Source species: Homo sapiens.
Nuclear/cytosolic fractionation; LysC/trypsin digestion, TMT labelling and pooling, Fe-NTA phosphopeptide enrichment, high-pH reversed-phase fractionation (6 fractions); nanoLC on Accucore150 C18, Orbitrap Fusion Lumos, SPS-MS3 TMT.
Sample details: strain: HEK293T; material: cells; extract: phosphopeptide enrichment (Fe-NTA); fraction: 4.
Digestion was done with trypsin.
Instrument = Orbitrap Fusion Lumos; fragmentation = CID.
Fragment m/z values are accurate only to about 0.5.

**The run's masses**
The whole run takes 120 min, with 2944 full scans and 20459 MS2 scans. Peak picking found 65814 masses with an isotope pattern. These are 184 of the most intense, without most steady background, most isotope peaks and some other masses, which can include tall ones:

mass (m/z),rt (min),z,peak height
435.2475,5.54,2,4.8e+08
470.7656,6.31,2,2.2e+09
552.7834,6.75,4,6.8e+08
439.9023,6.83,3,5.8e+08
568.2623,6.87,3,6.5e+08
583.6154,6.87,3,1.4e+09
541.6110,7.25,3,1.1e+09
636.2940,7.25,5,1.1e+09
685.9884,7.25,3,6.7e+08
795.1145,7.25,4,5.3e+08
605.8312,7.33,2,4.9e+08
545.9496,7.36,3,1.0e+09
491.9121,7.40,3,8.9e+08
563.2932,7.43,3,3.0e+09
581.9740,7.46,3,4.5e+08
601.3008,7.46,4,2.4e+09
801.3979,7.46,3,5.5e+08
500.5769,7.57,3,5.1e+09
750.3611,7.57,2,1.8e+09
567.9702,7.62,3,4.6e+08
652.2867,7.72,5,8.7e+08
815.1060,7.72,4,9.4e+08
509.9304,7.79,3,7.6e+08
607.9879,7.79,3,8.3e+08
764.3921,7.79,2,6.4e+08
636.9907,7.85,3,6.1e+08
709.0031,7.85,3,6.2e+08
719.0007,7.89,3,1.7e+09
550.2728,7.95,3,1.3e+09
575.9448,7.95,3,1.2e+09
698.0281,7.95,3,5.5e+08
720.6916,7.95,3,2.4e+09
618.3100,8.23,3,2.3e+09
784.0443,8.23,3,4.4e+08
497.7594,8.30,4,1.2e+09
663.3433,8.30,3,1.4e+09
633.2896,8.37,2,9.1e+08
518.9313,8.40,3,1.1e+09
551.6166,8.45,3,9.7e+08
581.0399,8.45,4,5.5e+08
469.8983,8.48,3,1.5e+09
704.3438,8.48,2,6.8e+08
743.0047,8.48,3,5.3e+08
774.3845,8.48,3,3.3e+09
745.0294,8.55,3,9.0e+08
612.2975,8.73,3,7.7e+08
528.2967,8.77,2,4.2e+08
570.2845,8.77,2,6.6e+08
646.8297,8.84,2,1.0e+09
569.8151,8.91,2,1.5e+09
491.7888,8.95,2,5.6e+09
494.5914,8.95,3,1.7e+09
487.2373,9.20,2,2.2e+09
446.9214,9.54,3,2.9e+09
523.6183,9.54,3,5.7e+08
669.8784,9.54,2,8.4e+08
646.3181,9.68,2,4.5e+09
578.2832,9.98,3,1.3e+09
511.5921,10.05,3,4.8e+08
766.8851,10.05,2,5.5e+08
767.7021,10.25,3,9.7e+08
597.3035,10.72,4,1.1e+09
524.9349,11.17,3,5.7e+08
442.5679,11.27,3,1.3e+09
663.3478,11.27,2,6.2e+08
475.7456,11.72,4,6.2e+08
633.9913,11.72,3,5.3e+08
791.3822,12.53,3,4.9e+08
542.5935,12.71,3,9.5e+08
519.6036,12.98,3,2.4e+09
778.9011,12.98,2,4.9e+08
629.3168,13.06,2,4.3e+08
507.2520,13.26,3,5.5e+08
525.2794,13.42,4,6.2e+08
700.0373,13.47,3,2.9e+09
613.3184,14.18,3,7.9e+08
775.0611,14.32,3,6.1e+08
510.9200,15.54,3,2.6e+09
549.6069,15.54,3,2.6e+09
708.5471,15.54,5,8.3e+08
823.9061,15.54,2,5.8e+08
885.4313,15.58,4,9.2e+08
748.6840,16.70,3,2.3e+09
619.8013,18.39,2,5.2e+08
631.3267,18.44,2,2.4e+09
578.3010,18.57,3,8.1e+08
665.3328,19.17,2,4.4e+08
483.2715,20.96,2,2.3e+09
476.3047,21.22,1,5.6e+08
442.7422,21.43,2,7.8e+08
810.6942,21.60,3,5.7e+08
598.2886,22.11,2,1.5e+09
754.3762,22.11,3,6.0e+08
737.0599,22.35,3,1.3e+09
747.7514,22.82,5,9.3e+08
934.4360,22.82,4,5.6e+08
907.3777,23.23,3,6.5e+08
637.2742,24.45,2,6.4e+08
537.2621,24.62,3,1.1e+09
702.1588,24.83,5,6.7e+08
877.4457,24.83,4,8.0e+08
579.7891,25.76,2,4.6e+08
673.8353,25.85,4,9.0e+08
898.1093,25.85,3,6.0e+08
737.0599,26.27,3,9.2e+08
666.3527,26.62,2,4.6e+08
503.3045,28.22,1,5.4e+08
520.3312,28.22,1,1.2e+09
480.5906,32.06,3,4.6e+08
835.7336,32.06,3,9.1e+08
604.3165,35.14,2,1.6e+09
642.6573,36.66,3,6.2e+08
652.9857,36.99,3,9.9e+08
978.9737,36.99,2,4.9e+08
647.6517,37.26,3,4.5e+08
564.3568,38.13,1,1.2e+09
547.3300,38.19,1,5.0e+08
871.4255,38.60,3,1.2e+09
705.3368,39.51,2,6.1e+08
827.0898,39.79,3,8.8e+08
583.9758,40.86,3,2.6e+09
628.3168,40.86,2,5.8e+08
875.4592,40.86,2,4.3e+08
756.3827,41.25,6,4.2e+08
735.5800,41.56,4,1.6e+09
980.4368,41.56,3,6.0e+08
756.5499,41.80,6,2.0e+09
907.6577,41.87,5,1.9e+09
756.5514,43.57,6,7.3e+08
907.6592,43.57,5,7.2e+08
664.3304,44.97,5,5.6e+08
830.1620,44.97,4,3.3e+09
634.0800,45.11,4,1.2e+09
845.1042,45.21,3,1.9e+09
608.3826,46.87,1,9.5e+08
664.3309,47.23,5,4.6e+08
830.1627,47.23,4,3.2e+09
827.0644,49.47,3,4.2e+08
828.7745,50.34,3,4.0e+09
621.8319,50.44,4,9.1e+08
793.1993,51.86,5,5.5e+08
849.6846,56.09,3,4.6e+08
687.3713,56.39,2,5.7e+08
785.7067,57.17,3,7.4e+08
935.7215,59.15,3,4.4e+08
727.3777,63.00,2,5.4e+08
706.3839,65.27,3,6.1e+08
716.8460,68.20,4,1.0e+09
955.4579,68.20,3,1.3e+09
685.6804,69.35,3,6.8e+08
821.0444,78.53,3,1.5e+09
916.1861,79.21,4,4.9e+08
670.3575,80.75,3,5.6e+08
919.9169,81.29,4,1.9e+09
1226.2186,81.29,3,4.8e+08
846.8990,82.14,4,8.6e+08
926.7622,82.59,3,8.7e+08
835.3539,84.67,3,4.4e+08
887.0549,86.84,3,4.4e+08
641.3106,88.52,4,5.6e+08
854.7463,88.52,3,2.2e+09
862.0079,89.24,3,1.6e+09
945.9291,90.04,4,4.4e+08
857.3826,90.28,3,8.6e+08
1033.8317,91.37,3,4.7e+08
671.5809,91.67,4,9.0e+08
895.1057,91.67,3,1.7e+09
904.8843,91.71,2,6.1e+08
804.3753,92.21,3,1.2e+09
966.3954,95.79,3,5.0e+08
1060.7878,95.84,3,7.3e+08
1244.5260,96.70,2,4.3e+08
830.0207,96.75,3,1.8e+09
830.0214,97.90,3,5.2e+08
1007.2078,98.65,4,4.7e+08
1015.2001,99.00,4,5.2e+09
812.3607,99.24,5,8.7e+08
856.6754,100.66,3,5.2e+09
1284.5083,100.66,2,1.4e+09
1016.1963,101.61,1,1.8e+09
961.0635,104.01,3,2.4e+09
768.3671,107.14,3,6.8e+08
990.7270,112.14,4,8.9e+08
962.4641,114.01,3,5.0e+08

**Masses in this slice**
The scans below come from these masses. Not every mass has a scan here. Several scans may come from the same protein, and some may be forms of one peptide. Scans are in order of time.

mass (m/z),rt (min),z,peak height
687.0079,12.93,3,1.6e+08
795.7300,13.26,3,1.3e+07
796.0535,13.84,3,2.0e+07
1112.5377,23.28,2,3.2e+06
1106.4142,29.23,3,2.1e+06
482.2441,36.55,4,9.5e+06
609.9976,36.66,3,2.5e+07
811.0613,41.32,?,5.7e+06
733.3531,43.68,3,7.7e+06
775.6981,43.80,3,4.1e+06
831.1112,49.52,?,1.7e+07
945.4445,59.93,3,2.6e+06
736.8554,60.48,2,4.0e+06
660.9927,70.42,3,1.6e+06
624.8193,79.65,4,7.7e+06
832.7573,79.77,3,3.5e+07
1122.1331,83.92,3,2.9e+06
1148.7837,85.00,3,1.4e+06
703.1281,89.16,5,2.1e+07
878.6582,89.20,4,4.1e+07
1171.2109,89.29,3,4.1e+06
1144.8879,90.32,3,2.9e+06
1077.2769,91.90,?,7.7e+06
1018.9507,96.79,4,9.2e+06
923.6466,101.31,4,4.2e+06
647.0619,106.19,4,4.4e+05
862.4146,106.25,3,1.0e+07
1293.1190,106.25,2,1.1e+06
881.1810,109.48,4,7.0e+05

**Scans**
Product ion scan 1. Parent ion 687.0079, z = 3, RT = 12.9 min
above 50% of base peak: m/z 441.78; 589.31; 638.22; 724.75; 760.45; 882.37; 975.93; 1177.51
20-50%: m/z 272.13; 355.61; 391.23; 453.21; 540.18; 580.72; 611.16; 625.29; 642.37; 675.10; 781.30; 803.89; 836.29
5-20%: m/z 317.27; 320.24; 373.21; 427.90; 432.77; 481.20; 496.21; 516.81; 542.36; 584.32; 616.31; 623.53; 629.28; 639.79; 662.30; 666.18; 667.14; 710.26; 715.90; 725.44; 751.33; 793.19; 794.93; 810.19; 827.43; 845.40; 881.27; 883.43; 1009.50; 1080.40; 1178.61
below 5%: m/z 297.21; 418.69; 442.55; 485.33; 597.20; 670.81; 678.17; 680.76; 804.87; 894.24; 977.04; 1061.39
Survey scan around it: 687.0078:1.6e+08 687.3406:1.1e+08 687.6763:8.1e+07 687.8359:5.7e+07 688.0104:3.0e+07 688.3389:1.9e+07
Best hit: (+229.16)-SPAGPAATPAQAQAAST(+79.97)PR (55%); (+229.16)-SPAGPAATPAQAQAAS(+79.97)TPR (40%)
Protein: Treacle protein (TCOF1, Q13428)
Peak assignments under the best match:
m/z 589.31: y11^2
m/z 724.75: b14^2
m/z 882.37: b8
m/z 760.45: b15^2
m/z 1177.51: y11
m/z 625.29: b12^2
m/z 803.89: b16^2
m/z 391.23: b7^2
m/z 453.21: y3
m/z 781.30: b7
m/z 272.13: y2
m/z 675.10: y13^2
m/z 611.16: y5
m/z 540.18: y4
m/z 542.36: b4
m/z 710.26: b6 or y15-98^2
m/z 881.27: y8
m/z 639.79: y12^2
m/z 810.19: y7
m/z 481.20: b9-18^2
m/z 794.93: b16-18^2
m/z 616.31: b12-18^2
m/z 715.90: b14-18^2
m/z 793.19: y7-17
m/z 584.32: y6-98
m/z 1080.40: y10
m/z 496.21: y9-18^2
m/z 845.40: b17-98^2
m/z 883.43: b8+i
m/z 1009.50: y9
m/z 317.27: b1
m/z 516.81: b10-18^2
m/z 485.33: b3

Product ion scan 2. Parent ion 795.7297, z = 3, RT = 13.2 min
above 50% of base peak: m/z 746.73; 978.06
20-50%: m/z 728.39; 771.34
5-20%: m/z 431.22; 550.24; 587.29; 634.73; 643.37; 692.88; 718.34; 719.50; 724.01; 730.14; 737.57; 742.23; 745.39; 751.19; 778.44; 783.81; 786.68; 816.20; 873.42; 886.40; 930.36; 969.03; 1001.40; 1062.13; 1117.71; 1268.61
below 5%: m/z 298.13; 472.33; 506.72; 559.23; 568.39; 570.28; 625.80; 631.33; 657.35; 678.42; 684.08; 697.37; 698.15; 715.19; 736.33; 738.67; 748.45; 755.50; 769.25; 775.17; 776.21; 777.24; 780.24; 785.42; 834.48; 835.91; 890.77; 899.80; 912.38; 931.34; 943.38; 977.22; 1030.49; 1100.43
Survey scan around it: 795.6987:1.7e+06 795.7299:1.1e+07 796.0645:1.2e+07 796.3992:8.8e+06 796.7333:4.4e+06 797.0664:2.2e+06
Best hit: (+229.16)-AGTATSPAGSSPAVAGGTQRPAED (99%)
Protein: Treacle protein (TCOF1, Q13428)
Peak assignments:
m/z 978.06: b20^2
m/z 728.39: b15^2
m/z 431.22: y4
m/z 692.88: b14^2
m/z 930.36: y9
m/z 1117.71: b11 or b23-18^2
m/z 634.73: y13^2 or b13-18^2
m/z 718.34: b6
m/z 1062.13: b22^2
m/z 816.20: y7
m/z 1001.40: y10
m/z 873.42: y8
m/z 587.29: y5
m/z 1268.61: y13
m/z 886.40: b8
m/z 643.37: b13^2
m/z 1030.49: b10
m/z 835.91: b18^2
m/z 785.42: b17^2
m/z 912.38: y9-18
m/z 678.42: y14^2
m/z 631.33: b5
m/z 834.48: y18^2
m/z 715.19: y6
m/z 931.34: y9+i
m/z 697.37: y6-18
m/z 943.38: b9
m/z 1100.43: y11

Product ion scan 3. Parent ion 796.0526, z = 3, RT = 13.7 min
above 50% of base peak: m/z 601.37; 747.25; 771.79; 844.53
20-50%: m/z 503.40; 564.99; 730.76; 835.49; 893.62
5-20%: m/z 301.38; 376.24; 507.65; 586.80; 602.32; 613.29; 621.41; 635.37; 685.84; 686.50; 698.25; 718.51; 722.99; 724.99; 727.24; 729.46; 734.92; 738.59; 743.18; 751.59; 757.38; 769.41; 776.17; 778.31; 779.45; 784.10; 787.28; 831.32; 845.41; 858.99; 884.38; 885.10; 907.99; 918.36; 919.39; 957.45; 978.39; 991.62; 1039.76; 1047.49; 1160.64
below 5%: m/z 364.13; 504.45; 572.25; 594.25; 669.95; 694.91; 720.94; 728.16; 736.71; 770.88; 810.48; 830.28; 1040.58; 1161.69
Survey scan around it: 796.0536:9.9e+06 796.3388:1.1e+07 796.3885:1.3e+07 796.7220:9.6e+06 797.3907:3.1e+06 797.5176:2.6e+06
Best hit: (+229.16)-SRPTSEGS(+79.97)DIESTEPQK(+229.16) (60%); (+229.16)-SRPTS(+79.97)EGSDIESTEPQK(+229.16) (25%); (+229.16)-SRPT(+79.97)SEGSDIESTEPQK(+229.16) (10%); (+229.16)-S(+79.97)RPTSEGSDIESTEPQK(+229.16) (5%)
Protein: La-related protein 7 (LARP7, Q4G0J3)
Peak assignments under the best match:
m/z 601.37: y3
m/z 844.53: b14-98^2
m/z 564.99: b9-98^2
m/z 893.62: b14^2
m/z 602.32: y3+i
m/z 734.92: b11^2
m/z 685.84: b11-98^2
m/z 376.24: y1
m/z 884.38: b14-18^2
m/z 778.31: b12^2
m/z 1160.64: y8
m/z 918.36: y6
m/z 1047.49: y7
m/z 621.41: b10-98^2
m/z 919.39: y6+i
m/z 729.46: b12-98^2
m/z 1161.69: y8+i

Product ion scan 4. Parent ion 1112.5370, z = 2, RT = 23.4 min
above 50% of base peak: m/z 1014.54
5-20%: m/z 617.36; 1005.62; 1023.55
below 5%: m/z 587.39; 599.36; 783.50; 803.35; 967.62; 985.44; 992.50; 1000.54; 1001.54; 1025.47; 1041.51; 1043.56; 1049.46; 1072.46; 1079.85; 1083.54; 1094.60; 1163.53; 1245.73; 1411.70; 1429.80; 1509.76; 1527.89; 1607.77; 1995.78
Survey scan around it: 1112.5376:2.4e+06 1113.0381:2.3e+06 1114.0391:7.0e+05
Best hit: (+229.16)-K(+229.16)LT(+79.97)S(+79.97)DEEGEPSGK(+229.16) (60%); (+229.16)-K(+229.16)LT(+79.97)SDEEGEPS(+79.97)GK(+229.16) (25%)
Protein: RNA polymerase-associated protein LEO1 (LEO1, Q8WVC0)
Peak assignments under the best match:
m/z 617.36: y4
m/z 1043.56: y8-18
m/z 783.50: b3-98
m/z 1245.73: y10-98
m/z 1607.77: b9
m/z 803.35: y6
m/z 1509.76: b9-98
m/z 1163.53: b5
m/z 599.36: y4-18
m/z 587.39: b1

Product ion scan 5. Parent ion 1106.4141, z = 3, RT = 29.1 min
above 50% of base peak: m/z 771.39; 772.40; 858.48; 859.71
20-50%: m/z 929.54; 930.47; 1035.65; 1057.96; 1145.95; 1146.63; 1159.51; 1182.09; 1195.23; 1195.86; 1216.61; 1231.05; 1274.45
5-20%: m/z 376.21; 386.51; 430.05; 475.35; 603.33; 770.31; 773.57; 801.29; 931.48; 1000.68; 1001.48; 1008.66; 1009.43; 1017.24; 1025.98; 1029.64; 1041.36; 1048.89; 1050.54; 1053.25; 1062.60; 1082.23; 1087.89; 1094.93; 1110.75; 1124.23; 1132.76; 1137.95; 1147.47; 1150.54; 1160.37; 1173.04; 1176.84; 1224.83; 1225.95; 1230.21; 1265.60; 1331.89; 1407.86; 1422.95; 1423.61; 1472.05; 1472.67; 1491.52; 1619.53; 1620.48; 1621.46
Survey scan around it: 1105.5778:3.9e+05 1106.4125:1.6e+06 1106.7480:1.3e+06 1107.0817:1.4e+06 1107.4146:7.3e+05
Best hit: (+229.16)-QEDSES(+79.97)S(+79.97)EEES(+79.97)DS(+79.97)EEAAASPAQVK(+229.16) (25%); (+229.16)-QEDS(+79.97)ES(+79.97)S(+79.97)EEESDS(+79.97)EEAAASPAQVK(+229.16) (15%); (+229.16)-QEDS(+79.97)ES(+79.97)S(+79.97)EEES(+79.97)DSEEAAASPAQVK(+229.16) (15%); (+229.16)-QEDS(+79.97)ESS(+79.97)EEES(+79.97)DS(+79.97)EEAAASPAQVK(+229.16) (15%)
Protein: Treacle protein (TCOF1, Q13428), if the peptide is right
Peak assignments under the best match:
m/z 771.39: y5
m/z 858.48: y6
m/z 929.54: y7
m/z 1145.95: b17-98^2
m/z 930.47: y7+i
m/z 1159.51: b16^2
m/z 1195.23: b17^2
m/z 1124.23: b15^2 or a7
m/z 1110.75: b16-98^2
m/z 430.05: y6^2
m/z 376.21: y1
m/z 1422.95: b23-98^2
m/z 1000.68: y8
m/z 1224.83: b19-98^2
m/z 603.33: y3
m/z 1050.54: b14-18^2
m/z 475.35: y2
m/z 1230.21: b18^2
m/z 1150.54: b16-18^2
m/z 770.31: b10^2
m/z 801.29: b5-17
m/z 386.51: y5^2

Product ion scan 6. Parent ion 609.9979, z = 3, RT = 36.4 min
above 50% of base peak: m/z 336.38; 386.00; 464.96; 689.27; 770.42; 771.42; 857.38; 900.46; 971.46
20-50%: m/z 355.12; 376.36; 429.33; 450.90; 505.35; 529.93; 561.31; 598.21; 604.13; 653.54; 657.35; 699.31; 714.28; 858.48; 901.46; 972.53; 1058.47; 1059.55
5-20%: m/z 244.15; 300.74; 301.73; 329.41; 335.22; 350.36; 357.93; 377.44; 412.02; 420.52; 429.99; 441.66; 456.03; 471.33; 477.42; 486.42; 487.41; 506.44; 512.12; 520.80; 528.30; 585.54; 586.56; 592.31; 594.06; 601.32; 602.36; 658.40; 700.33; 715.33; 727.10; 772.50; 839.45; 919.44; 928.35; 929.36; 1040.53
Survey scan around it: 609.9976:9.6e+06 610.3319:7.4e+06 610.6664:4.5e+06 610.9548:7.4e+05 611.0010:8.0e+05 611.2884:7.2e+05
Best hit: (+229.16)-LGAGEGGEASVS(-18.01)PEK(+229.16) (50%); (+229.16)-LGAGEGGEAS(-18.01)VSPEK(+229.16) (35%)
Protein: Treacle protein (TCOF1, Q13428)
Peak assignments under the best match:
m/z 386.00: b7^2 or y5^2
m/z 770.42: y5
m/z 336.38: y4^2
m/z 857.38: y6
m/z 971.46: b9
m/z 900.46: b8
m/z 464.96: y7^2
m/z 505.35: y2
m/z 657.35: b5
m/z 604.13: precursor-18^3
m/z 376.36: y1
m/z 1058.47: b10
m/z 858.48: y6+i
m/z 972.53: b9+i
m/z 450.90: b8^2
m/z 901.46: b8+i
m/z 1059.55: b10+i
m/z 429.33: y6^2
m/z 529.93: b10^2
m/z 714.28: b6
m/z 301.73: y3^2
m/z 486.42: b9^2
m/z 586.56: y10^2
m/z 506.44: y2+i
m/z 471.33: b3
m/z 658.40: b5+i
m/z 377.44: y1+i
m/z 839.45: y6-18
m/z 727.10: b14^2
m/z 477.42: b9-18^2
m/z 441.66: b8-18^2
m/z 715.33: b6+i
m/z 528.30: b4
m/z 602.36: y3
m/z 329.41: b5^2

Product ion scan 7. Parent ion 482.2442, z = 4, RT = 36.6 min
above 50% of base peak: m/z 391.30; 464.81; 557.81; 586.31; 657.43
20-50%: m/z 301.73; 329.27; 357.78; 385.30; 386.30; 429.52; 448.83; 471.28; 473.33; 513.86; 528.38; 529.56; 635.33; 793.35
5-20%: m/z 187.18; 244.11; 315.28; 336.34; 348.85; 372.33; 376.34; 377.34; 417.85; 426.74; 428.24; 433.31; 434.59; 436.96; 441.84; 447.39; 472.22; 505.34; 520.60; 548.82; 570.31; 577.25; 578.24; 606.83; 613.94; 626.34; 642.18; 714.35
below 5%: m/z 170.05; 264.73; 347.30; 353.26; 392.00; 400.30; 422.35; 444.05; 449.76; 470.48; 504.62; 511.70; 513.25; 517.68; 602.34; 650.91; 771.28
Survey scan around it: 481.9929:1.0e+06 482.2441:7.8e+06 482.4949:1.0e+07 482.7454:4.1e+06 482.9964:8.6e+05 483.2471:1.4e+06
Best hit: (+229.16)-LGAGEGGEASVS(+79.97)PEK(+229.16) (95%)
Protein: Treacle protein (TCOF1, Q13428)
Peak assignments:
m/z 586.31: y10-98^2
m/z 464.81: y7-98^2
m/z 657.43: b5
m/z 557.81: y9-98^2
m/z 529.56: y8-98^2 or b10^2
m/z 385.30: y4^2
m/z 513.86: y7^2
m/z 471.28: b3
m/z 635.33: y10^2
m/z 301.73: y3^2
m/z 528.38: b4
m/z 429.52: y6-98^2
m/z 441.84: b8-18^2
m/z 606.83: y9^2
m/z 372.33: a2
m/z 376.34: y1
m/z 613.94: b12-98^2
m/z 578.24: y8^2
m/z 714.35: b6
m/z 336.34: y4-98^2
m/z 505.34: y2
m/z 472.22: b3+i
m/z 315.28: a1
m/z 602.34: y3
m/z 400.30: b2
m/z 650.91: y11-98^2

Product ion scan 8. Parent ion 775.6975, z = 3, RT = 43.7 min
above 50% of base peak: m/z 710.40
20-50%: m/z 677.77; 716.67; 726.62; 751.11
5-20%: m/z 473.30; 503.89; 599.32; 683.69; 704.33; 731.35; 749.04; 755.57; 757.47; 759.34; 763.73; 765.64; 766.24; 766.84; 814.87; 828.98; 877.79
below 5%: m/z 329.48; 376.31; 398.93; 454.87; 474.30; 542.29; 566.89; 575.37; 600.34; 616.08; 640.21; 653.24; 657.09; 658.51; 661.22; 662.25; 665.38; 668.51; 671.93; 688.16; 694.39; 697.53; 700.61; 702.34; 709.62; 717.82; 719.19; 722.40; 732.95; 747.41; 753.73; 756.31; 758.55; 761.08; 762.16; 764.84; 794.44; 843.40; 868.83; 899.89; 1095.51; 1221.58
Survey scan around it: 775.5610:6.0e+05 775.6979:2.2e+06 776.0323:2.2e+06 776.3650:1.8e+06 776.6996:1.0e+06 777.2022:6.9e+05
Best hit: (+229.16)-TAQS(+79.97)PAMVGS(+79.97)PIRS(+79.97)PK(+229.16) (80%); (+229.16)-T(+79.97)AQSPAMVGS(+79.97)PIRS(+79.97)PK(+229.16) (10%)
Protein: Transcription initiation factor TFIID subunit 3 (TAF3, Q5VWG9)
Peak assignments under the best match:
m/z 716.67: b12-98^2
m/z 473.30: y2
m/z 877.79: b14-98^2
m/z 599.32: b4-98 or y13^3
m/z 731.35: y10^2
m/z 814.87: y12^2
m/z 757.47: y11-18^2
m/z 503.89: y6^2
m/z 756.31: b12-18^2
m/z 843.40: b13^2
m/z 665.38: y9^2
m/z 474.30: y2+i
m/z 1221.58: b10-98
m/z 1095.51: b8

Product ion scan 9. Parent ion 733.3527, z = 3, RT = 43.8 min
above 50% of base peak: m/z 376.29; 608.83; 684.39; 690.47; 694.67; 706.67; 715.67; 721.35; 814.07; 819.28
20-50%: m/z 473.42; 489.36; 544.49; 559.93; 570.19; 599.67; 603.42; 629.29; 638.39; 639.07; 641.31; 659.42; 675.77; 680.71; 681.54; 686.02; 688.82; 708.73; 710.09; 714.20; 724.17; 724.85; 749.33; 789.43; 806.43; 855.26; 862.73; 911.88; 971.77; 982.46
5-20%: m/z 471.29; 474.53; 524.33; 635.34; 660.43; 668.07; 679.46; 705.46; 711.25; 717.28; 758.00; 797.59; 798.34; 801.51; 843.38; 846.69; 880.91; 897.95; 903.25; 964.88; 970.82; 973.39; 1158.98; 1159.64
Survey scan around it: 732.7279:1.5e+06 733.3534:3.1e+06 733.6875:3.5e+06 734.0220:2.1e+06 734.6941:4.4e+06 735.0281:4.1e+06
Best hit: (+229.16)-RDSGS(+79.97)FEQYSENIK(+229.16) (65%); (+229.16)-RDS(+79.97)GSFEQYSENIK(+229.16) (35%)
Protein: Abnormal spindle-like microcephaly-associated protein (ASPM, Q8IZT6)
Peak assignments under the best match:
m/z 376.29: y1
m/z 690.47: b9^2
m/z 819.28: y5
m/z 608.83: b8^2
m/z 603.42: y3
m/z 473.42: a2
m/z 641.31: b9-98^2
m/z 855.26: b12^2
m/z 911.88: b13^2
m/z 559.93: b8-98^2
m/z 489.36: y2
m/z 982.46: y6
m/z 749.33: b11-98^2
m/z 724.85: b10-18^2
m/z 801.51: y5-18
m/z 798.34: b11^2
m/z 471.29: y2-18 or b6-18^2

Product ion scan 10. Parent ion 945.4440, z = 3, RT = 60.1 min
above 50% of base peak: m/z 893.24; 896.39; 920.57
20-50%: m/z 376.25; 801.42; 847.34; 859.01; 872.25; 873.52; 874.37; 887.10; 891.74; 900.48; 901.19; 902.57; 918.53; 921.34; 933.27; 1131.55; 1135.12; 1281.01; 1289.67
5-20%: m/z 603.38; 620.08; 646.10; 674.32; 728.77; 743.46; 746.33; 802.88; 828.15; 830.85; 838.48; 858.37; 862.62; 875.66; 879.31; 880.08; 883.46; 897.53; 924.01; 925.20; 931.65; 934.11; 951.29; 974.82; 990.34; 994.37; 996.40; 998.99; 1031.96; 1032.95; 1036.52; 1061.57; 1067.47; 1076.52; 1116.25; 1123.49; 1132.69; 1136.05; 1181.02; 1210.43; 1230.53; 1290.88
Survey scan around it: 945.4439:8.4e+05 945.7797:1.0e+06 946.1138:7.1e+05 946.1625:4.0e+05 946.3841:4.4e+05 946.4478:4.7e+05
Best hit: (+229.16)-SSSEESDS(+79.97)DREALAAMNAAQVK(+229.16) (45%); (+229.16)-SSSEES(+79.97)DSDREALAAMNAAQVK(+229.16) (40%)
Protein: Treacle protein (TCOF1, Q13428)
Peak assignments under the best match:
m/z 801.42: y13^2
m/z 1131.55: b20-98^2
m/z 859.01: y14^2
m/z 376.25: y1
m/z 838.48: b14-98^2
m/z 951.29: b7 or y16-98^2
m/z 1061.57: y8
m/z 1067.47: b19-98^2
m/z 603.38: y3
m/z 1031.96: b18-98^2
m/z 802.88: b13-98^2
m/z 996.40: b17-98^2
m/z 746.33: b12-98^2
m/z 674.32: y4

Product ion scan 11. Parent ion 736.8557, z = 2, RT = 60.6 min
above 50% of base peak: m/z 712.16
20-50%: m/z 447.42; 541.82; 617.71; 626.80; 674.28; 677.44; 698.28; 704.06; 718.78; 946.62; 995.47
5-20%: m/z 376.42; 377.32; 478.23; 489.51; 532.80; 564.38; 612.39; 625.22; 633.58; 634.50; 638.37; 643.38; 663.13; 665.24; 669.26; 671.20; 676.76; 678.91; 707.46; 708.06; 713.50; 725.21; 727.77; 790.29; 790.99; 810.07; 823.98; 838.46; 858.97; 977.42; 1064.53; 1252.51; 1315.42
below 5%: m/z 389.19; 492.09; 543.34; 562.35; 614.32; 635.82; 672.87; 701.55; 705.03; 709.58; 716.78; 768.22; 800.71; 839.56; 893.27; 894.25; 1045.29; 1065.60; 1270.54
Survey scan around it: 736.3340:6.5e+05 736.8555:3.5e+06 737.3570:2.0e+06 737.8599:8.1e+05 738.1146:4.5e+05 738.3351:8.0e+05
Best hit: (+229.16)-LDS(+79.97)SPSVSSTLA (30%); (+229.16)-LDSS(+79.97)PSVSSTLA (30%)
Protein: Treacle protein (TCOF1, Q13428), if the peptide is right
Peak assignments under the best match:
m/z 712.16: b4
m/z 995.47: b7
m/z 977.42: b7-18
m/z 478.23: y5
m/z 1252.51: b10-18
m/z 727.77: precursor-18^2
m/z 625.22: b3
m/z 1064.53: b8-18
m/z 1065.60: b8-18+i
m/z 614.32: b4-98
m/z 1270.54: b10

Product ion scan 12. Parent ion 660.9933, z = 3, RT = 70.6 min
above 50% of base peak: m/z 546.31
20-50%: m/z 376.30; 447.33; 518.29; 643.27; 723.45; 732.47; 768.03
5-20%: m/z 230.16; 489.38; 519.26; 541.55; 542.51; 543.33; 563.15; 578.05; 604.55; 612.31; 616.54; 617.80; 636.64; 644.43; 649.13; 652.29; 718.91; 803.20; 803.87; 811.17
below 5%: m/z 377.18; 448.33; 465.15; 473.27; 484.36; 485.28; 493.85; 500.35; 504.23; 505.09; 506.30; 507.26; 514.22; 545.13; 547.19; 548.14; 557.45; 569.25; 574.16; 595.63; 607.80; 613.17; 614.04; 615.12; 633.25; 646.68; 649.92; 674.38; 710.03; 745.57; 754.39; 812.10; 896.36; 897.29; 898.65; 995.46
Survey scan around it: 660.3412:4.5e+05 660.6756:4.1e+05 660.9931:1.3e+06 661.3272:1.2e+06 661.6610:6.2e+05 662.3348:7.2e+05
Best hit: (+229.16)-LDSS(+79.97)PSVSS(+79.97)TLAAK(+229.16) (40%); (+229.16)-LDSS(+79.97)PSVSST(+79.97)LAAK(+229.16) (15%); (+229.16)-LDSS(+79.97)PSVS(+79.97)STLAAK(+229.16) (15%); (+229.16)-LDS(+79.97)SPSVSS(+79.97)TLAAK(+229.16) (10%)
Protein: Treacle protein (TCOF1, Q13428), if the peptide is right
Peak assignments under the best match:
m/z 723.45: b11-18^2
m/z 376.30: y1
m/z 732.47: y5
m/z 518.29: y3
m/z 768.03: b12^2
m/z 447.33: y2
m/z 803.20: b13^2
m/z 519.26: y3+i
m/z 489.38: b7-18^2
m/z 616.54: b9-18^2
m/z 493.85: y7^2
m/z 377.18: y1+i
m/z 448.33: y2+i
m/z 995.46: b7
m/z 500.35: y3-18
m/z 896.36: b6

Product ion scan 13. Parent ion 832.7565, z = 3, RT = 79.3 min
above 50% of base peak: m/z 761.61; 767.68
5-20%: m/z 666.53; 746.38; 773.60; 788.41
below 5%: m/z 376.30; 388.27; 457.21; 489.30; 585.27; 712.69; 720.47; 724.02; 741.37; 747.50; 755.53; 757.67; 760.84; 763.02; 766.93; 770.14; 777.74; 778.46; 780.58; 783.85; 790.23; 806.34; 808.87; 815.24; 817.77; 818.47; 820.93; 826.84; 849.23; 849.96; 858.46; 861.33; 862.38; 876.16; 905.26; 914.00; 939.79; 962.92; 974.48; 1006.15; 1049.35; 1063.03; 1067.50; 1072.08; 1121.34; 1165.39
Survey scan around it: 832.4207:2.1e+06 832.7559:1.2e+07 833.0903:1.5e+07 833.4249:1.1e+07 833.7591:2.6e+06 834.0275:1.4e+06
Best hit: (+229.16)-SAS(+79.97)QSS(+79.97)LDK(+229.16)LDQELK(+229.16) (65%); (+229.16)-SAS(+79.97)QS(+79.97)SLDK(+229.16)LDQELK(+229.16) (20%); (+229.16)-SASQS(+79.97)S(+79.97)LDK(+229.16)LDQELK(+229.16) (5%); (+229.16)-S(+79.97)ASQSS(+79.97)LDK(+229.16)LDQELK(+229.16) (5%)
Protein: C-Jun-amino-terminal kinase-interacting protein 4 (SPAG9, O60271)
Peak assignments under the best match:
m/z 761.61: b9^2
m/z 666.53: y7^2
m/z 746.38: y4
m/z 780.58: y9^2
m/z 724.02: y8^2
m/z 747.50: y4+i
m/z 585.27: b4-98
m/z 818.47: b10^2
m/z 876.16: b11^2
m/z 815.24: y10-98^2
m/z 1067.50: b8-98

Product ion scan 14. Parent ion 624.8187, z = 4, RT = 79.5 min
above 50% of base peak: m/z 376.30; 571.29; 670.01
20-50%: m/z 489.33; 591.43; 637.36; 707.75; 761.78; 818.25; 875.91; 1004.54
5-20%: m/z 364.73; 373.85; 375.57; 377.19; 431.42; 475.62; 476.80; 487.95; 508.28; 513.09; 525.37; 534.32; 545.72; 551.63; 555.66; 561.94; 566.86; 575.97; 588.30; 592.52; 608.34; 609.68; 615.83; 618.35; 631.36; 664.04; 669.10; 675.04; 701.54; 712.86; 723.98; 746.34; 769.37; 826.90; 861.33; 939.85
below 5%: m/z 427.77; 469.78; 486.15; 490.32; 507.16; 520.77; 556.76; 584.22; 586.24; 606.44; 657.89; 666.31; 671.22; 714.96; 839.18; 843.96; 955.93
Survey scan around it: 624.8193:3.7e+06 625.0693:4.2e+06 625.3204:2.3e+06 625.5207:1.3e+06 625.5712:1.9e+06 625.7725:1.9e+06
Best hit: (+229.16)-SASQS(+79.97)S(+79.97)LDK(+229.16)LDQELK(+229.16) (40%); (+229.16)-SAS(+79.97)QS(+79.97)SLDK(+229.16)LDQELK(+229.16) (15%); (+229.16)-S(+79.97)ASQS(+79.97)SLDK(+229.16)LDQELK(+229.16) (15%); (+229.16)-SAS(+79.97)QSS(+79.97)LDK(+229.16)LDQELK(+229.16) (15%)
Protein: C-Jun-amino-terminal kinase-interacting protein 4 (SPAG9, O60271)
Peak assignments under the best match:
m/z 376.30: y1
m/z 489.33: y2
m/z 818.25: b10^2
m/z 761.78: b9^2
m/z 1004.54: b13^2
m/z 875.91: b11^2
m/z 618.35: y3
m/z 769.37: b10-98^2
m/z 723.98: y8^2
m/z 746.34: y4
m/z 534.32: b8-98^2
m/z 826.90: b11-98^2
m/z 712.86: b9-98^2
m/z 377.19: y1+i
m/z 490.32: y2+i

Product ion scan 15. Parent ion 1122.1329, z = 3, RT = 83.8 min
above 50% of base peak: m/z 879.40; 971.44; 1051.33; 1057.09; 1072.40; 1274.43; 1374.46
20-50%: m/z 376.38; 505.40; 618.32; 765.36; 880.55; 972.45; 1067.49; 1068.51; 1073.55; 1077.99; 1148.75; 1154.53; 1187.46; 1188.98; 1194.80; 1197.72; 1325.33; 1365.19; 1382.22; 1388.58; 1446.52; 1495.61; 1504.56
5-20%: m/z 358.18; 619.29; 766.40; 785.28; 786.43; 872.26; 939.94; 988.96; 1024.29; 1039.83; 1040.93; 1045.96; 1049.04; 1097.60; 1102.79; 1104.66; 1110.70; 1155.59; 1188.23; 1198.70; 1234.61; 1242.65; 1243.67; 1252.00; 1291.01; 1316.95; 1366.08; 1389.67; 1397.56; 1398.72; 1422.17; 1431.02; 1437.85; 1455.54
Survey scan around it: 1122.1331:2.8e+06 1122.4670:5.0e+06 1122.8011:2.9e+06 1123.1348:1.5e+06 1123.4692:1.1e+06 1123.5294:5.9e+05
Best hit: (+229.16)-QPSENSVTDSNS(+79.97)DS(+79.97)EDESGMNFLEK(+229.16) (60%); (+229.16)-QPSENSVTDS(+79.97)NS(+79.97)DSEDESGMNFLEK(+229.16) (15%); (+229.16)-QPSENSVTDS(+79.97)NSDS(+79.97)EDESGMNFLEK(+229.16) (10%)
Protein: Cell division cycle-associated protein 7 (CDCA7, Q9BWT1)
Peak assignments under the best match:
m/z 1057.09: b17-98^2
m/z 1374.46: b22^2
m/z 1274.43: b10
m/z 971.44: b7
m/z 879.40: y5
m/z 1072.40: b8
m/z 618.32: y3
m/z 1197.72: y18^2
m/z 505.40: y2
m/z 1073.55: b8+i
m/z 1067.49: y7
m/z 1504.56: y24^2
m/z 376.38: y1
m/z 765.36: y4
m/z 972.45: b7+i
m/z 1068.51: y7+i
m/z 1187.46: b9
m/z 1154.53: y8
m/z 1388.58: b11
m/z 1446.52: y23-18^2 or b24-98^2
m/z 880.55: y5+i
m/z 1155.59: y8+i
m/z 785.28: b5
m/z 1045.96: y15^2
m/z 1455.54: y23^2
m/z 1431.02: b23^2
m/z 1389.67: b11+i
m/z 358.18: b1
m/z 766.40: y4+i
m/z 872.26: b6
m/z 1398.72: y10
m/z 1243.67: b20^2
m/z 619.29: y3+i
m/z 988.96: y14^2
m/z 1234.61: b20-18^2
m/z 939.94: y14-98^2
m/z 786.43: b5+i

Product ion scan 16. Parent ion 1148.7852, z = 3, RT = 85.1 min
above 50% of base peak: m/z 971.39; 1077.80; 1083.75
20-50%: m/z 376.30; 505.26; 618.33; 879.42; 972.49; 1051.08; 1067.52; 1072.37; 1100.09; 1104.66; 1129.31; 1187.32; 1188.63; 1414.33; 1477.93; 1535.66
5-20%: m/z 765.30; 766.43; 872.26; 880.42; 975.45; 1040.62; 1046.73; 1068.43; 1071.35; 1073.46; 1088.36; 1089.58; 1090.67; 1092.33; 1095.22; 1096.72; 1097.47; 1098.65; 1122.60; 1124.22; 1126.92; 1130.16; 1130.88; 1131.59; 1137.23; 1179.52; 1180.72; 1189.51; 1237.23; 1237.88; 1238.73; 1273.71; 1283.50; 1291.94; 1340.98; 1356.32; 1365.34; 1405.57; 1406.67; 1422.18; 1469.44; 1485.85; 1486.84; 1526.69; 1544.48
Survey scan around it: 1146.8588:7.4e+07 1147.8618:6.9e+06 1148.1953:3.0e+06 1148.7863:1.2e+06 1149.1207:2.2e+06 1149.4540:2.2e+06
Best hit: (+229.16)-QPSENSVTDSNS(+79.97)DS(+79.97)EDES(+79.97)GMNFLEK(+229.16) (20%); (+229.16)-QPSENSVTDS(+79.97)NSDS(+79.97)EDES(+79.97)GMNFLEK(+229.16) (15%); (+229.16)-QPSENSVTDS(+79.97)NS(+79.97)DSEDES(+79.97)GMNFLEK(+229.16) (15%); (+229.16)-QPSENSVTDS(+79.97)NS(+79.97)DS(+79.97)EDESGMNFLEK(+229.16) (15%)
Protein: Cell division cycle-associated protein 7 (CDCA7, Q9BWT1), if the peptide is right
Peak assignments under the best match:
m/z 971.39: b7
m/z 1072.37: b8
m/z 879.42: y5
m/z 1414.33: b22^2
m/z 1067.52: y7
m/z 505.26: y2
m/z 972.49: b7+i
m/z 618.33: y3
m/z 1129.31: y16^2
m/z 376.30: y1
m/z 1237.88: y18^2 or y19-98^2
m/z 765.30: y4
m/z 1544.48: y24^2
m/z 880.42: y5+i
m/z 1068.43: y7+i
m/z 872.26: b6
m/z 1283.50: b20^2
m/z 766.43: y4+i
m/z 1073.46: b8+i

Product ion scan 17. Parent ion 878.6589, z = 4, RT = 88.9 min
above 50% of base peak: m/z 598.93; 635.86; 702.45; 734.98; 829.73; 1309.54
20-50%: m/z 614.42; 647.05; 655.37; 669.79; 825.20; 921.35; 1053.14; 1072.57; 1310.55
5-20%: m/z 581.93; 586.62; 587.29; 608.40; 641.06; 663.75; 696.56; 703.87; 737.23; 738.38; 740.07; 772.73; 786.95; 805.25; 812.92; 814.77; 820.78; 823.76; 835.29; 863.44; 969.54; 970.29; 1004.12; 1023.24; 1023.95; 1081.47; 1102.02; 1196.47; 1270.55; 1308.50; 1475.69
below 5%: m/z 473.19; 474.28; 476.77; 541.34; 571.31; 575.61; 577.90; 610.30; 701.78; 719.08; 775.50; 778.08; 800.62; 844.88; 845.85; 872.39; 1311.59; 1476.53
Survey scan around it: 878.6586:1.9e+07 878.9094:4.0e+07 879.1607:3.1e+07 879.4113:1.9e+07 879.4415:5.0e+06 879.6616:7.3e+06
Best hit: (+229.16)-EVHDELEDLPS(+79.97)PPPPLS(+79.97)PPPTTS(+79.97)PHK(+229.16) (85%); (+229.16)-EVHDELEDLPS(+79.97)PPPPLS(+79.97)PPPTT(+79.97)SPHK(+229.16) (5%); (+229.16)-EVHDELEDLPS(+79.97)PPPPLS(+79.97)PPPT(+79.97)TSPHK(+229.16) (5%)
Protein: Gephyrin (GPHN, Q9NQX3)
Peak assignments under the best match:
m/z 1309.54: b9
m/z 635.86: y9^2
m/z 734.98: y17^3
m/z 598.93: b8^2
m/z 647.05: y15^3
m/z 655.37: b9^2
m/z 921.35: y14^2 or y15-98^2
m/z 1053.14: y17-98^2
m/z 1310.55: b9+i
m/z 1072.57: b17-98^2
m/z 786.95: b12-98^2
m/z 1102.02: y17^2
m/z 738.38: b11-98^2
m/z 772.73: y18^3
m/z 1475.69: b11-98
m/z 587.29: y8^2 or y9-98^2
m/z 835.29: b13-98^2
m/z 1196.47: b8
m/z 1270.55: y9
m/z 970.29: y15^2
m/z 1081.47: b7
m/z 703.87: b10^2
m/z 872.39: y14-98^2
m/z 610.30: y3
m/z 775.50: y12-98^2
m/z 541.34: b7^2
m/z 1476.53: b11-98+i
m/z 476.77: b6^2

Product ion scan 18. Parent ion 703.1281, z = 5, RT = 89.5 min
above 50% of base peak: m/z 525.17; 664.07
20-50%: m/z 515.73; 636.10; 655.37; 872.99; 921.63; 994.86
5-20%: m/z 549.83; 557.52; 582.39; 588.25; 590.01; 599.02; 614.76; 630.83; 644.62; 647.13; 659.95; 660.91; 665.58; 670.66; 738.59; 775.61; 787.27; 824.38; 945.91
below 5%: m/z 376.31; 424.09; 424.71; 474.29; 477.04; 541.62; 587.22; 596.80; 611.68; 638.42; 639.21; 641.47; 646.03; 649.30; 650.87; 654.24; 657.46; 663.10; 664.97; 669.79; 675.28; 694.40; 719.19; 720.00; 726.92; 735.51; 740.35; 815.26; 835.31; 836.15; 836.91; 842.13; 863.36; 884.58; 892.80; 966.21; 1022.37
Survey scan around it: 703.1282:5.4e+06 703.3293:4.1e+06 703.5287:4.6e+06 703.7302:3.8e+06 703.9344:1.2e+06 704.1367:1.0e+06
The same neutral mass as scan 17, at another charge. The peaks in common include scan 17's b8^2, b9^2, y9^2 and y15^3.
Best hit: (+229.16)-EVHDELEDLPS(+79.97)PPPPLS(+79.97)PPPTTS(+79.97)PHK(+229.16) (70%); (+229.16)-EVHDELEDLPS(+79.97)PPPPLS(+79.97)PPPTT(+79.97)SPHK(+229.16) (5%)
Protein: Gephyrin (GPHN, Q9NQX3), if the peptide is right
Peak assignments under the best match:
m/z 921.63: y14^2
m/z 872.99: y13^2
m/z 655.37: b9^2
m/z 636.10: y9^2
m/z 824.38: y12^2 or y13-98^2
m/z 647.13: y15^3
m/z 599.02: b8^2
m/z 738.59: b11-98^2
m/z 787.27: b11^2 or b12-98^2
m/z 376.31: y1

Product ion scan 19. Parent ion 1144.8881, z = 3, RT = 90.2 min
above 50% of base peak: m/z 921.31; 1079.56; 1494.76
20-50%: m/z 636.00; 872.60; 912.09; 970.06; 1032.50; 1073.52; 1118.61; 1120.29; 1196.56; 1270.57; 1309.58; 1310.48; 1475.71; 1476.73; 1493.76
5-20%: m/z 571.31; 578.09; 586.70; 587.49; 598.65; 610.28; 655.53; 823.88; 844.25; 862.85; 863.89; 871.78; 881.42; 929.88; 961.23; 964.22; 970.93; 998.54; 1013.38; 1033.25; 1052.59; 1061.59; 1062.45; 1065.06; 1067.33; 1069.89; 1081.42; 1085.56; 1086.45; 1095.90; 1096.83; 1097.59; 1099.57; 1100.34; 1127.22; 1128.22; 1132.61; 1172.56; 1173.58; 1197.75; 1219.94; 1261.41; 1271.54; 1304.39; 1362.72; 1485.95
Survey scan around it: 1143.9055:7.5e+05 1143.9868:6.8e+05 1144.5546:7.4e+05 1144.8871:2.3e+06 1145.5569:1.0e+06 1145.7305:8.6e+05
Best hit: (+229.16)-EVHDELEDLPSPPPPLS(+79.97)PPPTTS(+79.97)PHK(+229.16) via the M+1 peak (80%)
Protein: Gephyrin (GPHN, Q9NQX3), if the peptide is right
Peak assignments:
m/z 921.31: y14^2
m/z 636.00: y9^2
m/z 1196.56: b8
m/z 1493.76: b11
m/z 1118.61: y18^2
m/z 970.06: y15^2
m/z 1270.57: y9
m/z 1032.50: b17-98^2
m/z 1475.71: b11-18
m/z 1309.58: b9
m/z 1476.73: b11-18+i
m/z 872.60: y14-98^2 or y13^2
m/z 1081.42: b7 or b17^2
m/z 610.28: y3
m/z 1197.75: b8+i
m/z 881.42: y6-98
m/z 1271.54: y9+i
m/z 1362.72: b23-98^2
m/z 1127.22: y19-98^2
m/z 823.88: y13-98^2
m/z 1173.58: y8
m/z 844.25: b13^2
m/z 1172.56: y9-98
m/z 655.53: b9^2
m/z 598.65: b8^2

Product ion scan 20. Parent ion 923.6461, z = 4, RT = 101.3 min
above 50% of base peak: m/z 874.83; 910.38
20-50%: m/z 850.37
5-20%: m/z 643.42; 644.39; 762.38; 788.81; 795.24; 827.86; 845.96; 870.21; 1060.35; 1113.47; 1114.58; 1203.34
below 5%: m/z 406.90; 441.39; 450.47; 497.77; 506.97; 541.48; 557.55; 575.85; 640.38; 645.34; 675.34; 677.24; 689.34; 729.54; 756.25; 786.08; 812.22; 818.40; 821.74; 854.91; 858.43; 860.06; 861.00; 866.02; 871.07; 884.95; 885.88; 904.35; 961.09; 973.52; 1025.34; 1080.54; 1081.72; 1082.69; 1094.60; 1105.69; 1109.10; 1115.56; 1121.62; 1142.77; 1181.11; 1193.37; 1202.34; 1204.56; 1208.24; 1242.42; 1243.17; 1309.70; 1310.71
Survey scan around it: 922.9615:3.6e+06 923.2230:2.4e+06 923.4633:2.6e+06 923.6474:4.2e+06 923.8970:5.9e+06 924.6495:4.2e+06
Best hit: (+229.16)-AFNLHS(+79.97)LSS(+79.97)ES(+79.97)EDETEHPVPIILSNEDGR (30%); (+229.16)-AFNLHS(+79.97)LSS(+79.97)ESEDET(+79.97)EHPVPIILSNEDGR (25%); (+229.16)-AFNLHSLS(+79.97)S(+79.97)ES(+79.97)EDETEHPVPIILSNEDGR (10%); (+229.16)-AFNLHSLS(+79.97)S(+79.97)ESEDET(+79.97)EHPVPIILSNEDGR (10%)
Protein: Serine/threonine-protein kinase LMTK2 (LMTK2, Q8IWU2), if the peptide is right
Peak assignments under the best match:
m/z 1113.47: y10
m/z 795.24: b17^3 or b5-17
m/z 762.38: b17-98^3
m/z 1114.58: y10+i
m/z 541.48: b8-98^2
m/z 675.34: b4
m/z 1081.72: b8-98
m/z 497.77: b7-98^2
m/z 689.34: b10-98^2
m/z 1309.70: y12
m/z 441.39: b6-98^2
m/z 1208.24: y21-98^2
m/z 1082.69: b8-98+i
m/z 1310.71: y12+i

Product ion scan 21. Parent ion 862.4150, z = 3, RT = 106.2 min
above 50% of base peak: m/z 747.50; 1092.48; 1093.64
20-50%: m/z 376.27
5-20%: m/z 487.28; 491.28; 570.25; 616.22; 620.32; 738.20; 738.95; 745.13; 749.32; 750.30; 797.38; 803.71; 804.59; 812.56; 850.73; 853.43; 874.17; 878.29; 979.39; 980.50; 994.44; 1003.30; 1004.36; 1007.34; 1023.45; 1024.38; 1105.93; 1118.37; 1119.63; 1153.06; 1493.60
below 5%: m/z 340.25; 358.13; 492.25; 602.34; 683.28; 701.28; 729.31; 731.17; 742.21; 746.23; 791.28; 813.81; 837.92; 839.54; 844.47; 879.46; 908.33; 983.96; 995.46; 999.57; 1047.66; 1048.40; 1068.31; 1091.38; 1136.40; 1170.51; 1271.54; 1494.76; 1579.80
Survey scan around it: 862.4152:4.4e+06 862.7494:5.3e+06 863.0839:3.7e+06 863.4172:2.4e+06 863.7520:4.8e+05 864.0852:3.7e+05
Best hit: (+229.16)-ILGS(+79.97)LDALPMEEEEEEDK(+229.16) (99%)
Protein: Cell division cycle-associated protein 7 (CDCA7, Q9BWT1)
Peak assignments:
m/z 747.50: y10^2
m/z 1092.48: b8
m/z 1093.64: b8+i
m/z 376.27: y1
m/z 491.28: y2
m/z 749.32: y4
m/z 979.39: b7
m/z 620.32: y3
m/z 738.20: y10-18^2
m/z 1118.37: y7-18
m/z 878.29: y5
m/z 1007.34: y6
m/z 980.50: b7+i
m/z 803.71: y11^2
m/z 994.44: b8-98
m/z 750.30: y4+i
m/z 1493.60: y10
m/z 1494.76: y10+i
m/z 492.25: y2+i
m/z 602.34: y3-18
m/z 995.46: b8-98+i
m/z 1136.40: y7
m/z 879.46: y5+i
m/z 908.33: b6
m/z 358.13: y1-18
m/z 839.54: y12^2

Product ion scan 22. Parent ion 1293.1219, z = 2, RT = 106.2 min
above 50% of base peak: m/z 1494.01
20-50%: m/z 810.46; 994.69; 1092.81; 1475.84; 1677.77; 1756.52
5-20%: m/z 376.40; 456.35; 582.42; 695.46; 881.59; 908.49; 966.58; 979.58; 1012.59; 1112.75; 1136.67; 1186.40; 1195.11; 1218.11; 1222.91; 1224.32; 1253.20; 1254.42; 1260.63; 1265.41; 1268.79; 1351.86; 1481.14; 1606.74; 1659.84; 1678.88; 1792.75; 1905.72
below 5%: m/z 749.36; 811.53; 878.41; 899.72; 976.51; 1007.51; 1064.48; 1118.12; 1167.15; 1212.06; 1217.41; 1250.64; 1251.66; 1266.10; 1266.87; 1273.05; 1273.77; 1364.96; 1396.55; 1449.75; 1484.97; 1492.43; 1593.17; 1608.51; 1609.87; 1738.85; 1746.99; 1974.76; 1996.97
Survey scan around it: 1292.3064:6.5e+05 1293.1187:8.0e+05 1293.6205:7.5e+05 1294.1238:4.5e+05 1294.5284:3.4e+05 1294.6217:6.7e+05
The same neutral mass as scan 21, in a different charge state and at about the same time. Recurring here: that scan's b7, b8, y1, y4, y5, y6, y7 and y10.
Best hit: (+229.16)-ILGS(+79.97)LDALPMEEEEEEDK(+229.16) (99%)
Protein: Cell division cycle-associated protein 7 (CDCA7, Q9BWT1)
Peak assignments:
m/z 1494.01: y10
m/z 1677.77: y12
m/z 810.46: b6-98
m/z 994.69: b8-98
m/z 1092.81: b8
m/z 1475.84: y10-18
m/z 881.59: b7-98
m/z 1606.74: y11
m/z 1678.88: y12+i
m/z 908.49: b6
m/z 1792.75: y13
m/z 1136.67: y7
m/z 979.58: b7
m/z 1905.72: y14
m/z 376.40: y1
m/z 1351.86: b11-98
m/z 1222.91: b10-98
m/z 695.46: b5-98
m/z 582.42: b4-98
m/z 1659.84: y12-18
m/z 456.35: b2
m/z 1265.41: y8
m/z 1609.87: b13-98
m/z 1007.51: y6
m/z 1996.97: b16-98
m/z 749.36: y4
m/z 1396.55: y9
m/z 1738.85: b14-98
m/z 811.53: b6-98+i
m/z 878.41: y5
m/z 1449.75: b11
m/z 1974.76: y15-98

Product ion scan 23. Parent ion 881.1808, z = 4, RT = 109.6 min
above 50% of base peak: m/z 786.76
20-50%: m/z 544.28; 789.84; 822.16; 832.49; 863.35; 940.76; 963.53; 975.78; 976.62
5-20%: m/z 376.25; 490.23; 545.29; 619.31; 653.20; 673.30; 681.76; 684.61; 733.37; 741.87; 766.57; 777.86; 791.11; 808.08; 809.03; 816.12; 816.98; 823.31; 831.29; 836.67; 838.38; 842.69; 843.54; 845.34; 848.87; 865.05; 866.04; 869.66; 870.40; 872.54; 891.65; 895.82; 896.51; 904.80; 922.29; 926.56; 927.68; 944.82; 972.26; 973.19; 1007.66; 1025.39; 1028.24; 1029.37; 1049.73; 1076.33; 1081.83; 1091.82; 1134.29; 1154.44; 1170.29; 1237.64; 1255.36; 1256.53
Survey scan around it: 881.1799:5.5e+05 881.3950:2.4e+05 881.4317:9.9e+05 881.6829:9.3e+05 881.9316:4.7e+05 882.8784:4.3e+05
Best hit: (+42.01)-SDK(+229.16)DDIET(+79.97)PLLTEAAPILEDGNC(+57.02)EPAK(+229.16) (45%); (+42.01)-S(+79.97)DK(+229.16)DDIETPLLTEAAPILEDGNC(+57.02)EPAK(+229.16) (45%)
Protein: Protein FAM114A2 (FAM114A2, Q9NRY5)
Peak assignments under the best match:
m/z 786.76: y12^2
m/z 544.28: y3
m/z 822.16: y13^2
m/z 940.76: b14^2
m/z 963.53: y16-18^2
m/z 832.49: b5
m/z 975.78: b16-98^2 or b15^2
m/z 789.84: b11^2
m/z 376.25: y1
m/z 545.29: y3+i
m/z 673.30: y4
m/z 733.37: b10^2
m/z 922.29: y15^2
m/z 891.65: b14-98^2
m/z 1255.36: b8
m/z 1134.29: y19^2
m/z 684.61: b10-98^2
m/z 904.80: b13^2

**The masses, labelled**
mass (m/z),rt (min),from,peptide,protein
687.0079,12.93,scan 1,(+229.16)-SPAGPAATPAQAQAAST(+79.97)PR (site uncertain),TCOF1
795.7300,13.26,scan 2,(+229.16)-AGTATSPAGSSPAVAGGTQRPAED,TCOF1
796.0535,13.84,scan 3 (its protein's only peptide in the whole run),(+229.16)-SRPTSEGS(+79.97)DIESTEPQK(+229.16) (site uncertain),LARP7 (rests on one peptide)
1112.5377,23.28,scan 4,(+229.16)-K(+229.16)LT(+79.97)S(+79.97)DEEGEPSGK(+229.16) (site uncertain),LEO1
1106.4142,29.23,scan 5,(+229.16)-QEDSES(+79.97)S(+79.97)EEES(+79.97)DS(+79.97)EEAAASPAQVK(+229.16) (only a guess),"TCOF1, if the peptide is right"
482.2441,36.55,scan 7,(+229.16)-LGAGEGGEASVS(+79.97)PEK(+229.16),TCOF1
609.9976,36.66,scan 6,(+229.16)-LGAGEGGEASVS(-18.01)PEK(+229.16) (site uncertain),TCOF1
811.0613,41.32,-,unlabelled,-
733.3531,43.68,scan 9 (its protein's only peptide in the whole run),(+229.16)-RDSGS(+79.97)FEQYSENIK(+229.16) (site uncertain),ASPM (rests on one peptide)
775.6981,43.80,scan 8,(+229.16)-TAQS(+79.97)PAMVGS(+79.97)PIRS(+79.97)PK(+229.16) (site uncertain),TAF3
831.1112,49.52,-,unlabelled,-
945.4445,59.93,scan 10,(+229.16)-SSSEESDS(+79.97)DREALAAMNAAQVK(+229.16) (site uncertain),TCOF1
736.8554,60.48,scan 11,(+229.16)-LDS(+79.97)SPSVSSTLA (only a guess),"TCOF1, if the peptide is right"
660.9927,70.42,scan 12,(+229.16)-LDSS(+79.97)PSVSS(+79.97)TLAAK(+229.16) (only a guess),"TCOF1, if the peptide is right"
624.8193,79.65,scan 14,(+229.16)-SASQS(+79.97)S(+79.97)LDK(+229.16)LDQELK(+229.16) (site uncertain),SPAG9
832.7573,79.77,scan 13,(+229.16)-SAS(+79.97)QSS(+79.97)LDK(+229.16)LDQELK(+229.16) (site uncertain),SPAG9
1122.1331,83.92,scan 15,(+229.16)-QPSENSVTDSNS(+79.97)DS(+79.97)EDESGMNFLEK(+229.16) (site uncertain),CDCA7
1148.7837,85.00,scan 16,(+229.16)-QPSENSVTDSNS(+79.97)DS(+79.97)EDES(+79.97)GMNFLEK(+229.16) (only a guess),"CDCA7, if the peptide is right"
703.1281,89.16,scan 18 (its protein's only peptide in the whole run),(+229.16)-EVHDELEDLPS(+79.97)PPPPLS(+79.97)PPPTTS(+79.97)PHK(+229.16) (uncertain),"GPHN, if the peptide is right (rests on one peptide)"
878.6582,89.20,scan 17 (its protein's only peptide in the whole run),(+229.16)-EVHDELEDLPS(+79.97)PPPPLS(+79.97)PPPTTS(+79.97)PHK(+229.16) (site uncertain),GPHN (rests on one peptide)
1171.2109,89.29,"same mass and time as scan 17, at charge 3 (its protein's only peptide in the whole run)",(+229.16)-EVHDELEDLPS(+79.97)PPPPLS(+79.97)PPPTTS(+79.97)PHK(+229.16) (site uncertain),GPHN (rests on one peptide)
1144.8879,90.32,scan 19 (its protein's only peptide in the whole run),(+229.16)-EVHDELEDLPSPPPPLS(+79.97)PPPTTS(+79.97)PHK(+229.16) via the M+1 peak (uncertain),"GPHN, if the peptide is right (rests on one peptide)"
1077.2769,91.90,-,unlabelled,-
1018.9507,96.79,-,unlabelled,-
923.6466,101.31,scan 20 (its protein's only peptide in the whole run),(+229.16)-AFNLHS(+79.97)LSS(+79.97)ES(+79.97)EDETEHPVPIILSNEDGR (only a guess),"LMTK2, if the peptide is right (rests on one peptide)"
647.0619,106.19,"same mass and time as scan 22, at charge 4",(+229.16)-ILGS(+79.97)LDALPMEEEEEEDK(+229.16),CDCA7
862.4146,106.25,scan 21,(+229.16)-ILGS(+79.97)LDALPMEEEEEEDK(+229.16),CDCA7
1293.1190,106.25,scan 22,(+229.16)-ILGS(+79.97)LDALPMEEEEEEDK(+229.16),CDCA7
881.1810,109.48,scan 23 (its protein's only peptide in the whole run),(+42.01)-SDK(+229.16)DDIET(+79.97)PLLTEAAPILEDGNC(+57.02)EPAK(+229.16) (site uncertain),FAM114A2 (rests on one peptide)

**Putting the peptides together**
- Scans 1, 2, 6, 7 and 10: 4 peptides of Treacle protein (TCOF1, Q13428). These scans cover residues 477-498, 669-692, 967-985 and 1367-1381 of its 1488 residues. Scans 5, 11 and 12 may belong here too.
- Scans 15, 21 and 22: 2 peptides of Cell division cycle-associated protein 7 (CDCA7, Q9BWT1). These scans cover residues 93-117 and 187-204 of its 371 residues. Scan 16 may belong here too.